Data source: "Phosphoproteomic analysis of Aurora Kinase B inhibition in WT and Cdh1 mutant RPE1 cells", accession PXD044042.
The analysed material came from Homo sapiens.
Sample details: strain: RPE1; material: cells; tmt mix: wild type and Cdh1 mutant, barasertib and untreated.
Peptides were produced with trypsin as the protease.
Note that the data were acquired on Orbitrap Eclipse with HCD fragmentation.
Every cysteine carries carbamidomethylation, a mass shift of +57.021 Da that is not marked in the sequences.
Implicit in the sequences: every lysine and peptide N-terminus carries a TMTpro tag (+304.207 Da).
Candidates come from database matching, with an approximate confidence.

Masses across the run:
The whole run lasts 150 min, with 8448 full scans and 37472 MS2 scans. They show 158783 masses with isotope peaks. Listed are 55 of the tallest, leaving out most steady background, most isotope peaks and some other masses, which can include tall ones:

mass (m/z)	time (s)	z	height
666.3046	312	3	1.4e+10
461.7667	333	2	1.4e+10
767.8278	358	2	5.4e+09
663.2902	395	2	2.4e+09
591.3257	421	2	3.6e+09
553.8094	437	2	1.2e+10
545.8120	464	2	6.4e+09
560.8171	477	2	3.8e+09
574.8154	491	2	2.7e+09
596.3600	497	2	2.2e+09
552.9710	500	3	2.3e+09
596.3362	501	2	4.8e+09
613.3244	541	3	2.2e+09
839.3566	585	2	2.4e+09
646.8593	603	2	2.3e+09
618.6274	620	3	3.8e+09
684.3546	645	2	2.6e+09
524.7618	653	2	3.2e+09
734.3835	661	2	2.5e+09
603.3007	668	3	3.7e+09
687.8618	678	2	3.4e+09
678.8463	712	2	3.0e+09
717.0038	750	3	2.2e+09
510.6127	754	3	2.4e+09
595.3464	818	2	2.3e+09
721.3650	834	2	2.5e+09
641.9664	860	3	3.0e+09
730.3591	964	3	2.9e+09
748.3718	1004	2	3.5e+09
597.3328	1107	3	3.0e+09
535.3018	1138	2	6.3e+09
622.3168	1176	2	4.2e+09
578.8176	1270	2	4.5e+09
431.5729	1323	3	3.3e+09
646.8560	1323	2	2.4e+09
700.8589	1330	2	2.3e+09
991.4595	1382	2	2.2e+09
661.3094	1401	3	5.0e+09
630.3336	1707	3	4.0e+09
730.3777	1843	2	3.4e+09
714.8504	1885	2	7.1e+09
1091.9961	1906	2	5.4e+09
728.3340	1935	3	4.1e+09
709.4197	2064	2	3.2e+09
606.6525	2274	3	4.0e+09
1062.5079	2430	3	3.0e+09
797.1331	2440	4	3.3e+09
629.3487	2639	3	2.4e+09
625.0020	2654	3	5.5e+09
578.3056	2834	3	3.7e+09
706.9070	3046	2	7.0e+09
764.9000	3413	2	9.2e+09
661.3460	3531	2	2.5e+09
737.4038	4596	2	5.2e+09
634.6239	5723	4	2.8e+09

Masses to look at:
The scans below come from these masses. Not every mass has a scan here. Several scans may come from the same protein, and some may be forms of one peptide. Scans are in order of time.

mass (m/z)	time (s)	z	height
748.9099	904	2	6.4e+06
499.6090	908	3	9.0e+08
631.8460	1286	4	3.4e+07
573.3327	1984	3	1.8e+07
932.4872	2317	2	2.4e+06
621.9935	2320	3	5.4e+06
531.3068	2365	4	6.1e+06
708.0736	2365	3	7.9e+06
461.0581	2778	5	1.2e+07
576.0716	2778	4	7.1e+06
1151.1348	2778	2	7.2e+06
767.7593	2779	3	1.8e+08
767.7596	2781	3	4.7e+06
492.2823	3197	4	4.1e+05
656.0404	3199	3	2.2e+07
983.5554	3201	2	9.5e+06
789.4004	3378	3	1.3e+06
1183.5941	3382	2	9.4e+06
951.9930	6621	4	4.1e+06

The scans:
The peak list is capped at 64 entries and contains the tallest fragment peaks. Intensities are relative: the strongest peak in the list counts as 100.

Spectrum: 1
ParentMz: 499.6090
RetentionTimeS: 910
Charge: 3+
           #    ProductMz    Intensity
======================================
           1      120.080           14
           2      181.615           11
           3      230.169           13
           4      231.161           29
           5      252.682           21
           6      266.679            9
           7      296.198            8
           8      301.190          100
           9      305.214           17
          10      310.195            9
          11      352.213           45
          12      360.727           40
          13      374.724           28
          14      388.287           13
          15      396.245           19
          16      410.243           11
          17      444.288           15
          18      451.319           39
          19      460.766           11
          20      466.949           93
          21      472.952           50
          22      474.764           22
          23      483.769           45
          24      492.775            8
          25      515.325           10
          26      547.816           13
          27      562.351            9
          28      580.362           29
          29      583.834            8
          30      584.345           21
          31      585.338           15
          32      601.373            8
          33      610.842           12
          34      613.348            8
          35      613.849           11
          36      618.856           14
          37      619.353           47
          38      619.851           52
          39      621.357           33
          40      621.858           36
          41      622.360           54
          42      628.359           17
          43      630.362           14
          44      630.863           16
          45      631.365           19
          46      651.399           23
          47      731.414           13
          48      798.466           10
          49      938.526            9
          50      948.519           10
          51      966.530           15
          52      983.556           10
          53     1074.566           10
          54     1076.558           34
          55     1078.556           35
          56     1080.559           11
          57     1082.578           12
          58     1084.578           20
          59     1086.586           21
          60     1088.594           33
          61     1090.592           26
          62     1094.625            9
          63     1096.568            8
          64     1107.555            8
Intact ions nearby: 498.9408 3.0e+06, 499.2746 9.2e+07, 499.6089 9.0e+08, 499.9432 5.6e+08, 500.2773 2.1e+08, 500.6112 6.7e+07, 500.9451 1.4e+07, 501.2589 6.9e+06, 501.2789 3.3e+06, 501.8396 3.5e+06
Assignment: RAS[Phospho]FAEK, near certain
Source protein: Plectin (PLEC, Q15149)
Ion assignments: 120.080 is imm(F), 231.161 is b1++, 266.679 is b2++, 301.190 is b3-H3PO4++, 305.214 is tag ion, 374.724 is b4-H3PO4++, 410.243 is b5-H3PO4++, 451.319 is y1, 466.949 is parent-H3PO4+++, 474.764 is b6-H3PO4++, 515.325 is b2-NH3, 562.351 is y2-H2O, 580.362 is y2, 601.373 is b3-H3PO4, 651.399 is y3, 798.466 is y4, 938.526 is y6-H3PO4, 948.519 is b6-H3PO4

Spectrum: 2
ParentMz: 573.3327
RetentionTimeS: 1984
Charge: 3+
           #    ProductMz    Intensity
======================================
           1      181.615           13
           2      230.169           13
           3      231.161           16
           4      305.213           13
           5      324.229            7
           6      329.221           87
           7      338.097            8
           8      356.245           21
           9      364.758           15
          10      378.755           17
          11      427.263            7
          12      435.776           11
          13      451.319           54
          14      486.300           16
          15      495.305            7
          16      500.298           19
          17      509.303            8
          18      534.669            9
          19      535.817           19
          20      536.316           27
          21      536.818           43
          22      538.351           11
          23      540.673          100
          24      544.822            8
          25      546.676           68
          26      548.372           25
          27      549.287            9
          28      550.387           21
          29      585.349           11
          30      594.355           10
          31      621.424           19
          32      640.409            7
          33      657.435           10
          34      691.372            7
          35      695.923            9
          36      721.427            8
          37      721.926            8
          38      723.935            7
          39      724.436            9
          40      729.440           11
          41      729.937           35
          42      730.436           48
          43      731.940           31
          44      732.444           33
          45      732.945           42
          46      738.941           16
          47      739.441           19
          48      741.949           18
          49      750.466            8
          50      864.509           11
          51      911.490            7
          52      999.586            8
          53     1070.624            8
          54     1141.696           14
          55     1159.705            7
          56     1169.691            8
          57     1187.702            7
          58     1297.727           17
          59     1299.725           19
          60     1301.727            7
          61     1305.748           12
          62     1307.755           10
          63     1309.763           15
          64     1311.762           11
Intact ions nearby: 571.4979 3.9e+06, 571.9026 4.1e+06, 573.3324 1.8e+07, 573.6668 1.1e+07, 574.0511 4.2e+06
Assignment: RLT[Phospho]VNEAVK, near certain
Source protein: Plectin (PLEC, Q15149)
Ion assignments: 231.161 is b1++, 305.213 is tag ion, 329.221 is b3-H3PO4++, 378.755 is b4-H3PO4++, 435.776 is b5-H3PO4++, 451.319 is y1, 500.298 is b6-H3PO4++, 535.817 is b7-H3PO4++, 540.673 is parent-H3PO4+++, 549.287 is b6++, 550.387 is y2, 585.349 is b8-H3PO4++, 621.424 is y3, 657.435 is b3-H3PO4, 750.466 is y4, 864.509 is y5, 999.586 is b6-H3PO4, 1070.624 is b7-H3PO4, 1159.705 is y8-H3PO4, 1169.691 is b8-H3PO4

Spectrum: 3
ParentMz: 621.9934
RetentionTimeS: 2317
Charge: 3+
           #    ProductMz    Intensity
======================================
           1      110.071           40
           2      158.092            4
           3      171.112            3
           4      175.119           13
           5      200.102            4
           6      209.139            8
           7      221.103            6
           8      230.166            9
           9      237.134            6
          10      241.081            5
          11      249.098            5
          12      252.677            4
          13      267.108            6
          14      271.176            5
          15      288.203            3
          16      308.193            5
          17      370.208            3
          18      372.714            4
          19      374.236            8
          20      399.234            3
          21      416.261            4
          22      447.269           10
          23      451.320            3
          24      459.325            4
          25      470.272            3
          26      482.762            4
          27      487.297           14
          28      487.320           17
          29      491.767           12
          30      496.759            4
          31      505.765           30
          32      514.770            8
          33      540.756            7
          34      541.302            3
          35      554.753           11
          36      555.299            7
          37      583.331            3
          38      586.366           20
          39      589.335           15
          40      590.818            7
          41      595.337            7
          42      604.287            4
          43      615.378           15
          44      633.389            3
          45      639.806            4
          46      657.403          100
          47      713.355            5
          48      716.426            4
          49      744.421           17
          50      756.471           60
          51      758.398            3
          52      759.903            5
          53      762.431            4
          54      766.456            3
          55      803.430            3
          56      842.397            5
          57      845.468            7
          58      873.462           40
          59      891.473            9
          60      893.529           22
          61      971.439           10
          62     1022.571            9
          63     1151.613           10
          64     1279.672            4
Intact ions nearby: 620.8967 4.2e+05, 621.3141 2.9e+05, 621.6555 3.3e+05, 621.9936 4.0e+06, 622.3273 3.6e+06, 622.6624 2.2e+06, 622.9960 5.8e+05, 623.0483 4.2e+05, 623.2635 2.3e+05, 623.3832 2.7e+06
Assignment: S[Phospho]LQEEHVAVAQLR, near certain
Source protein: Plectin (PLEC, Q15149)
Ion assignments: 110.071 is imm(H), 158.092 is y1-NH3, 171.112 is int VA, 175.119 is y1, 200.102 is int AQ, 209.139 is int HV-CO, 237.134 is int HV, 249.098 is int EH-H2O, 267.108 is int EH, 271.176 is y2-NH3, 288.203 is y2, 370.208 is int AVAQ, 399.234 is y3-NH3, 416.261 is y3, 447.269 is y8++, 470.272 is y4-NH3, 487.297 is y4, 487.320 is b2-H3PO4, 505.765 is b6-H3PO4++, 554.753 is b6++, 555.299 is b7-H3PO4++, 586.366 is y5, 589.335 is parent-H3PO4+++, 590.818 is b8-H3PO4++, 604.287 is b7++, 615.378 is b3-H3PO4, 639.806 is b8++, 657.403 is y6, 713.355 is b3, 744.421 is b4-H3PO4, 756.471 is y7, 842.397 is b4, 873.462 is b5-H3PO4, 893.529 is y8, 971.439 is b5, 1022.571 is y9, 1151.613 is y10, 1279.672 is y11

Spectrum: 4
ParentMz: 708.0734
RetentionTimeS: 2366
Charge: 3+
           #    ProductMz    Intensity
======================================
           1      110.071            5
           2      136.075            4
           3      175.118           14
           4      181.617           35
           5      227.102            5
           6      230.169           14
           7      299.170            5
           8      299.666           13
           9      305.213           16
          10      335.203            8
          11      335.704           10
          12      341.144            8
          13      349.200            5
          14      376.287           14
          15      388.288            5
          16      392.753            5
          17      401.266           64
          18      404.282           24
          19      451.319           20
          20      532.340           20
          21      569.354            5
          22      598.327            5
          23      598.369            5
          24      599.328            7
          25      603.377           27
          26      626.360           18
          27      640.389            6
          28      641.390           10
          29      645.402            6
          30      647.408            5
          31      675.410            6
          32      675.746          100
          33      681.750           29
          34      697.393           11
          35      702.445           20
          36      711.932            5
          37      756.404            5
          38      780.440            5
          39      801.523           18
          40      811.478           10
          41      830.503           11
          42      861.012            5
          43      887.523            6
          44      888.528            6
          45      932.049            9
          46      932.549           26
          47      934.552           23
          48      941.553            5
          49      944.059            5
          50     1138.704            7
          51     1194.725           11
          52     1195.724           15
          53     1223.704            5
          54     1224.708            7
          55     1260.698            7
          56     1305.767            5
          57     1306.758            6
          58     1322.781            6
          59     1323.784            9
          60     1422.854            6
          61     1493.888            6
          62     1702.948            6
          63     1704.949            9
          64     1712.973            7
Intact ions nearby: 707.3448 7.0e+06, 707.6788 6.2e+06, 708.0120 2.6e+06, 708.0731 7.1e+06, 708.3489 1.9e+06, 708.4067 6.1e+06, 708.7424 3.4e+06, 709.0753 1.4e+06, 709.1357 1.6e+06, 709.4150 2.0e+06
Assignment: VQAVQGPLGS[Phospho]PPKR, near certain
Source protein: Plectin (PLEC, Q15149)
Ion assignments: 175.118 is y1, 299.170 is int QAV, 305.213 is tag ion, 376.287 is a1, 392.753 is y4-NH3++, 401.266 is y4++, 404.282 is b1, 532.340 is b2, 569.354 is y8-H3PO4++, 603.377 is b3, 675.410 is parent-H3PO4+++, 702.445 is b4, 801.523 is y4, 830.503 is b5, 887.523 is b6, 888.528 is b6 M+1, 1194.725 is y9-H3PO4, 1195.724 is y9-H3PO4 M+1, 1223.704 is b10-H3PO4, 1322.781 is y10-H3PO4, 1323.784 is y10-H3PO4 M+1

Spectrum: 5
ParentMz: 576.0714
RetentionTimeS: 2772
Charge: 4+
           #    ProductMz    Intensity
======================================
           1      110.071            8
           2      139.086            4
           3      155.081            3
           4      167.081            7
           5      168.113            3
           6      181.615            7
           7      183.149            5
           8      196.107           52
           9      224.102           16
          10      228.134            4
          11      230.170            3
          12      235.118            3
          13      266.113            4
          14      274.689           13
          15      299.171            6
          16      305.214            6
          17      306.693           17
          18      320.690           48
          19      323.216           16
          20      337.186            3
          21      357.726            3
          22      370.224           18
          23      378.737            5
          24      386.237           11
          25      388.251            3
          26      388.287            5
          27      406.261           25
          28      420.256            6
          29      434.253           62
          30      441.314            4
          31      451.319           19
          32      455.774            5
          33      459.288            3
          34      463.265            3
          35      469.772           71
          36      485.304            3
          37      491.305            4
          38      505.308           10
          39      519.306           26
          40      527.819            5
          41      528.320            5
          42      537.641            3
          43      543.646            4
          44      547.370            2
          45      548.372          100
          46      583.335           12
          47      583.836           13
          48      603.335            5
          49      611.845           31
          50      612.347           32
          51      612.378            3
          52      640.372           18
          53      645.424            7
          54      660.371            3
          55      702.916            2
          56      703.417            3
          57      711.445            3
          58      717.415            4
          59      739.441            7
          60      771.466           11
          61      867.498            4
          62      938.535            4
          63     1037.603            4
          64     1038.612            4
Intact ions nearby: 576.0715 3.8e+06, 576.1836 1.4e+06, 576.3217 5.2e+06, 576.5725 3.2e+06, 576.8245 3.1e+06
Assignment: TPHVQAVQGPLGS[Phospho]PPK, near certain
Source protein: Plectin (PLEC, Q15149)
Ion assignments: 110.071 is imm(H), 155.081 is int GP, 228.134 is int VQ, 235.118 is int PH, 274.689 is y2++, 299.171 is int VQA, 305.214 is tag ion, 320.690 is b3++, 323.216 is y3++, 357.726 is y4-H3PO4++, 370.224 is b4++, 386.237 is y5-H3PO4++, 406.261 is b1, 434.253 is b5++, 451.319 is y1, 469.772 is b6++, 485.304 is b2-H2O, 491.305 is y7-H3PO4++, 519.306 is b7++, 548.372 is y2, 583.335 is b8++, 583.836 is b8++ M+1, 603.335 is b9-NH3++, 611.845 is b9++, 612.347 is b9++ M+1, 612.378 is a3, 640.372 is b3, 645.424 is y3, 660.371 is b10++, 711.445 is a4, 739.441 is b4, 771.466 is y5-H3PO4, 867.498 is b5, 938.535 is b6, 1037.603 is b7, 1038.612 is b7 M+1

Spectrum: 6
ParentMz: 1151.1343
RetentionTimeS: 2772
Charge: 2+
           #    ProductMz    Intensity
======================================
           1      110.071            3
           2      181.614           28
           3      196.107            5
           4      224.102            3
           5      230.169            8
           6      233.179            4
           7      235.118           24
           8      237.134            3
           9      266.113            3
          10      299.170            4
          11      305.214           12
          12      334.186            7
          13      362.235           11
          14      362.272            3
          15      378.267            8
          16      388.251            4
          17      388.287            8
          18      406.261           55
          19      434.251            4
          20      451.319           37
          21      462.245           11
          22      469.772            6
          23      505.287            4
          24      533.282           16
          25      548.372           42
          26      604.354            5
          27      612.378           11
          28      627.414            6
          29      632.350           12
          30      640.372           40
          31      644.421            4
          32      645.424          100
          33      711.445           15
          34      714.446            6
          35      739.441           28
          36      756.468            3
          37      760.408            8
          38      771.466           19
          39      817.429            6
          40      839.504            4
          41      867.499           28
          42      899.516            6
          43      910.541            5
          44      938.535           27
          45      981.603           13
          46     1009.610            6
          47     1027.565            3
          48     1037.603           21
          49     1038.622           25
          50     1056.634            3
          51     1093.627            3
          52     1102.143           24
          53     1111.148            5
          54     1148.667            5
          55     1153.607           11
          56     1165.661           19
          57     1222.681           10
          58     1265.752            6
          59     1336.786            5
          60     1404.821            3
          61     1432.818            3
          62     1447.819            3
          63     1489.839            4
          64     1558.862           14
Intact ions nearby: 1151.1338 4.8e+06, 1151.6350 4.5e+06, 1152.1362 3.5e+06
The same neutral mass as scan 5, at another charge and at about the same time. The peaks in common include scan 5's b3, b4, b5, b6, b7, y1, y2 and y3.
Assignment: TPHVQAVQGPLGS[Phospho]PPK, near certain
Source protein: Plectin (PLEC, Q15149)
Ion assignments: 110.071 is imm(H), 235.118 is int PH, 237.134 is int HV, 299.170 is int VQA, 305.214 is tag ion, 334.186 is int PHV, 378.267 is a1, 406.261 is b1, 451.319 is y1, 462.245 is int PHVQ, 533.282 is int PHVQA, 548.372 is y2, 612.378 is a3, 627.414 is y3-H2O, 632.350 is int PHVQAV, 640.372 is b3, 645.424 is y3, 711.445 is a4, 714.446 is y4-H3PO4, 739.441 is b4, 771.466 is y5-H3PO4, 839.504 is a5, 867.499 is b5, 899.516 is y15-H3PO4++, 910.541 is a6, 938.535 is b6, 981.603 is y7-H3PO4, 1009.610 is a7, 1037.603 is b7, 1038.622 is y8-H3PO4, 1102.143 is parent-H3PO4++, 1165.661 is b8, 1222.681 is b9, 1265.752 is y10-H3PO4, 1336.786 is y11-H3PO4, 1404.821 is a11, 1432.818 is b11, 1489.839 is b12, 1558.862 is b13-H3PO4

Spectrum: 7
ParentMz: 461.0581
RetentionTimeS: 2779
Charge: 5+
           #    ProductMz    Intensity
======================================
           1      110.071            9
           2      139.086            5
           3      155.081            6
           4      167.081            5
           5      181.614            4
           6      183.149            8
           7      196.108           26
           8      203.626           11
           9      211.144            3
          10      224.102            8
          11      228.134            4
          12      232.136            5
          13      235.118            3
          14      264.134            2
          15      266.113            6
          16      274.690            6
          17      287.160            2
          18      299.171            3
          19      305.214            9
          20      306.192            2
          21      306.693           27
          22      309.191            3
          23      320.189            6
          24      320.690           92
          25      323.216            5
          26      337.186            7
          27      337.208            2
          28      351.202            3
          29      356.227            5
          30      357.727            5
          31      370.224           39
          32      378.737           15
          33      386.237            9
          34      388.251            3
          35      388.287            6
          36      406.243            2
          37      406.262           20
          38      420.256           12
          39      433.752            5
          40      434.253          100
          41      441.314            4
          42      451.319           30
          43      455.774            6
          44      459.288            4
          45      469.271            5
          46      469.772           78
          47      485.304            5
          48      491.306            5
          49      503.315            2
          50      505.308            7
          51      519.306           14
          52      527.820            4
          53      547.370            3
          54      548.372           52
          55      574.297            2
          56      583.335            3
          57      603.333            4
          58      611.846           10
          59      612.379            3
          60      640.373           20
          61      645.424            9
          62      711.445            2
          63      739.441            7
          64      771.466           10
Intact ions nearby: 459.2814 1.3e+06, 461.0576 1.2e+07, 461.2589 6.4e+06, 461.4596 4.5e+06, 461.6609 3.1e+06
The same neutral mass as scan 6, at another charge and at about the same time. Shared peaks include scan 6's b1, b3, b4, y1, y2 and y3.
Assignment: TPHVQAVQGPLGS[Phospho]PPK, near certain
Source protein: Plectin (PLEC, Q15149)
Ion assignments: 110.071 is imm(H), 155.081 is int GP, 183.149 is int PL-CO, 211.144 is int PL, 228.134 is int VQ, 235.118 is int PH, 274.690 is y2++, 299.171 is int VQA, 305.214 is tag ion, 320.690 is b3++, 323.216 is y3++, 357.727 is y4-H3PO4++, 370.224 is b4++, 386.237 is y5-H3PO4++, 406.262 is b1, 434.253 is b5++, 451.319 is y1, 469.772 is b6++, 485.304 is b2-H2O, 491.306 is y7-H3PO4++, 503.315 is b2, 519.306 is b7++, 548.372 is y2, 583.335 is b8++, 603.333 is b9-NH3++, 611.846 is b9++, 612.379 is a3, 640.373 is b3, 645.424 is y3, 711.445 is a4, 739.441 is b4, 771.466 is y5-H3PO4

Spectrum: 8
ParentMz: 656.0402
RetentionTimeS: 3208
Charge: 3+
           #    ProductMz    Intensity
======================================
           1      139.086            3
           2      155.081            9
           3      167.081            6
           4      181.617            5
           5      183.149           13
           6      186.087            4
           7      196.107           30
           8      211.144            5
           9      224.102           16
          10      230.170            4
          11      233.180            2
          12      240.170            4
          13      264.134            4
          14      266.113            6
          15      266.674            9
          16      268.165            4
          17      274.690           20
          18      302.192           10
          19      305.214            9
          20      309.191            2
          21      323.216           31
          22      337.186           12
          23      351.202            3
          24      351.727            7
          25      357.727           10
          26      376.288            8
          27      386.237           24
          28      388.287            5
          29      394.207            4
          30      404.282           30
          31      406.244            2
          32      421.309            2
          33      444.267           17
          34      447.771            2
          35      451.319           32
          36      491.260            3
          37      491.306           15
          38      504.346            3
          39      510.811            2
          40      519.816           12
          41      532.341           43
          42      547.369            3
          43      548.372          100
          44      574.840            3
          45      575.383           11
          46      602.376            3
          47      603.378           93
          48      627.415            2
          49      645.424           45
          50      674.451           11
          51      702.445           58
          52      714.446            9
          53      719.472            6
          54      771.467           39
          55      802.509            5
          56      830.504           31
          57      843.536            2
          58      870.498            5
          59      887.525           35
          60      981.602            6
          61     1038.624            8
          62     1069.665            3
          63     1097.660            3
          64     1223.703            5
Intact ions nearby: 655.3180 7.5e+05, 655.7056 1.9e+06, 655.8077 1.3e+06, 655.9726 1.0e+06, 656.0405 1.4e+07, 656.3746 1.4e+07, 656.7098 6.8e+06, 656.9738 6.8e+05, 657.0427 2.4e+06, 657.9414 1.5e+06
Compared with scan 4, this peptide measures about 156.10 Da lighter. Recurring here: that scan's b1, b2, b3, b4, b5 and b6. Moved by the same mass, divided by the ion's charge: that scan's y4 to 645.424 (y3 here), y4++ to 323.216 (y3++ here).
Assignment: VQAVQGPLGS[Phospho]PPK, near certain
Source protein: Plectin (PLEC, Q15149)
Ion assignments: 155.081 is int GP, 183.149 is int PL-CO, 186.087 is int QG, 211.144 is int PL, 268.165 is int GPL, 274.690 is y2++, 305.214 is tag ion, 323.216 is y3++, 357.727 is y4-H3PO4++, 376.288 is a1, 386.237 is y5-H3PO4++, 404.282 is b1, 451.319 is y1, 491.306 is y7-H3PO4++, 504.346 is a2, 519.816 is y8-H3PO4++, 532.341 is b2, 548.372 is y2, 575.383 is a3, 603.378 is b3, 627.415 is y3-H2O, 645.424 is y3, 674.451 is a4, 702.445 is b4, 714.446 is y4-H3PO4, 771.467 is y5-H3PO4, 802.509 is a5, 830.504 is b5, 870.498 is b6-NH3, 887.525 is b6, 981.602 is y7-H3PO4, 1038.624 is y8-H3PO4, 1069.665 is a8, 1097.660 is b8, 1223.703 is b10-H3PO4

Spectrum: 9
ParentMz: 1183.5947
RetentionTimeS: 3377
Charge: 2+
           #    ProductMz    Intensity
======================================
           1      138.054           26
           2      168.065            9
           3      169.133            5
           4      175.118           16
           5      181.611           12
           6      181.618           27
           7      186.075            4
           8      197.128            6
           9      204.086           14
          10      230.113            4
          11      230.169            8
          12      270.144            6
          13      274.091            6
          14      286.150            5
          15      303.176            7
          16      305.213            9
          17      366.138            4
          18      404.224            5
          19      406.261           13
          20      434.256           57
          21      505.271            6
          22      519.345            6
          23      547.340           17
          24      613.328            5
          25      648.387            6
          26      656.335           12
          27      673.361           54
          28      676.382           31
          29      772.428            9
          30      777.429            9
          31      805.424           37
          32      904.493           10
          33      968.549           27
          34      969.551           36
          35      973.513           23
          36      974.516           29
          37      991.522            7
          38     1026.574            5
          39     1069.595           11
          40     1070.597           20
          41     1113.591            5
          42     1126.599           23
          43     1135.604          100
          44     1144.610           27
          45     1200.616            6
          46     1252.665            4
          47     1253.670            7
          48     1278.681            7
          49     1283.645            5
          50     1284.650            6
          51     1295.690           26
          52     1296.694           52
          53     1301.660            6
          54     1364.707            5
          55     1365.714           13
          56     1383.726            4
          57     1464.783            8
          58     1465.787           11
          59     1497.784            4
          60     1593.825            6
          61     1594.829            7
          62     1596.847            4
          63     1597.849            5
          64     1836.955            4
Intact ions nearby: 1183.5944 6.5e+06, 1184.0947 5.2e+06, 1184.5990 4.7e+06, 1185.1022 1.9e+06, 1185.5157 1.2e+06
Assignment: ELEEVS[Phospho]PETPVVPATTQR, near certain
Source protein: Plectin (PLEC, Q15149)
Ion assignments: 169.133 is int PV-CO, 175.118 is y1, 197.128 is int PV, 230.113 is int TQ, 270.144 is int PAT, 286.150 is y2-NH3, 303.176 is y2, 305.213 is tag ion, 404.224 is y3, 406.261 is a1, 434.256 is b1, 505.271 is y4, 519.345 is a2, 547.340 is b2, 648.387 is a3, 656.335 is y6-NH3, 673.361 is y6, 676.382 is b3, 772.428 is y7, 777.429 is a4, 805.424 is b4, 904.493 is b5, 968.549 is y9, 973.513 is b6-H3PO4, 1069.595 is y10, 1295.690 is y12, 1364.707 is y13-H3PO4

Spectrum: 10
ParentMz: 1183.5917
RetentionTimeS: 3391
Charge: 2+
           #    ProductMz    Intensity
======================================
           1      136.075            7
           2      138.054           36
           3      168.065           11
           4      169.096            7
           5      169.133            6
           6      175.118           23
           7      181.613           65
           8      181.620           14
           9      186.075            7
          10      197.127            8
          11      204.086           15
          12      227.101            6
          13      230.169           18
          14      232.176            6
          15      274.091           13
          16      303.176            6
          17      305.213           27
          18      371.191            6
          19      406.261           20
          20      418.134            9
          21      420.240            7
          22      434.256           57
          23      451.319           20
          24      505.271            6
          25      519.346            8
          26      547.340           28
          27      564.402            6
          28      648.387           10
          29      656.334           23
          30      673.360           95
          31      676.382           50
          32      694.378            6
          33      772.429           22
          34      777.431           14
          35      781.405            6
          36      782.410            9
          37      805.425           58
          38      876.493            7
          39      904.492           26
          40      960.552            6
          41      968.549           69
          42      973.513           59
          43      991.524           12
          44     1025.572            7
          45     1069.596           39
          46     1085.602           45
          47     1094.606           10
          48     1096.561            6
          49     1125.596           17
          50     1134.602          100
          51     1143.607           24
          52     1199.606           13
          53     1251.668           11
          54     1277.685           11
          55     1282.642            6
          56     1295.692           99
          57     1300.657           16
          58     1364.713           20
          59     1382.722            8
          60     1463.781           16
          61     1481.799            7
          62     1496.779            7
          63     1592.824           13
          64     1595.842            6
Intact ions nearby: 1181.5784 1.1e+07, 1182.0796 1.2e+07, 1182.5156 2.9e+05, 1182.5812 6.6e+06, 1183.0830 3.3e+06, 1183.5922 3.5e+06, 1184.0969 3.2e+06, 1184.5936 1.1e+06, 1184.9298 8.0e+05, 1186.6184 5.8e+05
The same precursor as scan 9 and at about the same time. Recurring here: scan 9's y1, y2, y4, y6, y7, y9, y10 and y12.
Assignment: ELEEVS[Phospho]PETPVVPATTQR, near certain
Source protein: Plectin (PLEC, Q15149)
Ion assignments: 169.096 is int PA, 169.133 is int PV-CO, 175.118 is y1, 197.127 is int PV, 227.101 is int PE, 303.176 is y2, 305.213 is tag ion, 371.191 is int PATT, 406.261 is a1, 434.256 is b1, 505.271 is y4, 519.346 is a2, 547.340 is b2, 648.387 is a3, 656.334 is y6-NH3, 673.360 is y6, 676.382 is b3, 772.429 is y7, 777.431 is a4, 805.425 is b4, 876.493 is a5, 904.492 is b5, 968.549 is y9, 973.513 is b6-H3PO4, 1069.596 is y10, 1134.602 is parent-H3PO4++, 1199.606 is b8-H3PO4, 1277.685 is y12-H2O, 1295.692 is y12, 1300.657 is b9-H3PO4, 1364.713 is y13-H3PO4, 1463.781 is y14-H3PO4, 1496.779 is b11-H3PO4, 1592.824 is y15-H3PO4, 1595.842 is b12-H3PO4

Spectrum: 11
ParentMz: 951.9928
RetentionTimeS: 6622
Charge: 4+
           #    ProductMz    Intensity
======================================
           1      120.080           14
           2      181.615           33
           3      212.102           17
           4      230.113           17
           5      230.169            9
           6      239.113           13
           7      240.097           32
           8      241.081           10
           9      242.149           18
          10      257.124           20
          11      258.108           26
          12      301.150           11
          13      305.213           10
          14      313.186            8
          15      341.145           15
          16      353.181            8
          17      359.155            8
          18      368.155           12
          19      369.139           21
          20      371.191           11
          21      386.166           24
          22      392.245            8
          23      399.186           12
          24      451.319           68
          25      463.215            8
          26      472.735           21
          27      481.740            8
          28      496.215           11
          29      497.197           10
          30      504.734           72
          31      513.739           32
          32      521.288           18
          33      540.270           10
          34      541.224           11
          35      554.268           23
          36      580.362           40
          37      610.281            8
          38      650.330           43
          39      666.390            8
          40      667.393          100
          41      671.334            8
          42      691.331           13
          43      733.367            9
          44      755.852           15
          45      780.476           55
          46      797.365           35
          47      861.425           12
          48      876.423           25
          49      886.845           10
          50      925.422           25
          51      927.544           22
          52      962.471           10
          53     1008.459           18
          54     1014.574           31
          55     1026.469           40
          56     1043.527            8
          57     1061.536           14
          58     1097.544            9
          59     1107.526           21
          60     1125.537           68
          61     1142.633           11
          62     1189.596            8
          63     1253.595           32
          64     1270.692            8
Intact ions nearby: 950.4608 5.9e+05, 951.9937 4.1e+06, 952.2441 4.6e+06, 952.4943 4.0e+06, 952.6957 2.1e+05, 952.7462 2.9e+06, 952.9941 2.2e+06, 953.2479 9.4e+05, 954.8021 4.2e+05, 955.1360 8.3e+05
Assignment: SEEM[Oxidation]QTVQQEQLLQETQALQQSFLSEK, near certain
Source protein: Plectin (PLEC, Q15149)
Ion assignments: 120.080 is imm(F), 212.102 is int QT-H2O, 230.113 is int QT, 240.097 is int QE-H2O, 242.149 is int QL, 257.124 is int QQ, 258.108 is int QE, 301.150 is int TQA, 305.213 is tag ion, 313.186 is int QAL, 341.145 is int QET-H2O, 353.181 is int EQL-H2O, 359.155 is int QET, 368.155 is int QQE-H2O, 371.191 is int EQL, 386.166 is int QQE, 392.245 is b1, 451.319 is y1, 521.288 is b2, 580.362 is y2, 650.330 is b3, 667.393 is y3, 733.367 is b4-CH4SO, 780.476 is y4, 797.365 is b4, 861.425 is b5-CH4SO, 925.422 is b5, 927.544 is y5, 962.471 is b6-CH4SO, 1008.459 is b6-H2O, 1014.574 is y6, 1026.469 is b6, 1061.536 is b7-CH4SO, 1097.544 is a7, 1107.526 is b7-H2O, 1125.537 is b7, 1142.633 is y7, 1189.596 is b8-CH4SO, 1253.595 is b8, 1270.692 is y8

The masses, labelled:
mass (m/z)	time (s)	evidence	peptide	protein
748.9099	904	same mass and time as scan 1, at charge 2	RAS[Phospho]FAEK	PLEC
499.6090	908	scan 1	RAS[Phospho]FAEK	PLEC
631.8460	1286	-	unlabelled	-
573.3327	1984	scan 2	RLT[Phospho]VNEAVK	PLEC
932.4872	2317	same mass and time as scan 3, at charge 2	S[Phospho]LQEEHVAVAQLR	PLEC
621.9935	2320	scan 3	S[Phospho]LQEEHVAVAQLR	PLEC
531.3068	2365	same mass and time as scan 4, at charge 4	VQAVQGPLGS[Phospho]PPKR	PLEC
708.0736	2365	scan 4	VQAVQGPLGS[Phospho]PPKR	PLEC
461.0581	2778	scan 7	TPHVQAVQGPLGS[Phospho]PPK	PLEC
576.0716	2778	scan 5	TPHVQAVQGPLGS[Phospho]PPK	PLEC
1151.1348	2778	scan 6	TPHVQAVQGPLGS[Phospho]PPK	PLEC
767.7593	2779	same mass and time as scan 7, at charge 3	TPHVQAVQGPLGS[Phospho]PPK	PLEC
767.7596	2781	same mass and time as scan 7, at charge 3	TPHVQAVQGPLGS[Phospho]PPK	PLEC
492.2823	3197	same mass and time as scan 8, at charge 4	VQAVQGPLGS[Phospho]PPK	PLEC
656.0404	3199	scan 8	VQAVQGPLGS[Phospho]PPK	PLEC
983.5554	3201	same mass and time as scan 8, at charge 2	VQAVQGPLGS[Phospho]PPK	PLEC
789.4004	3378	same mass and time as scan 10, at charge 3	ELEEVS[Phospho]PETPVVPATTQR	PLEC
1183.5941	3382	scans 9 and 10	ELEEVS[Phospho]PETPVVPATTQR	PLEC
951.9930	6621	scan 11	SEEM[Oxidation]QTVQQEQLLQETQALQQSFLSEK	PLEC

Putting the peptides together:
- Scans 1, 2, 3, 4, 5, 6, 7, 8, 9, 10 and 11: 8 peptides of Plectin (PLEC, Q15149). These scans cover residues 113-129, 144-161, 1719-1725, 1732-1744, 2610-2636 and 2884-2892 of its 4684 residues.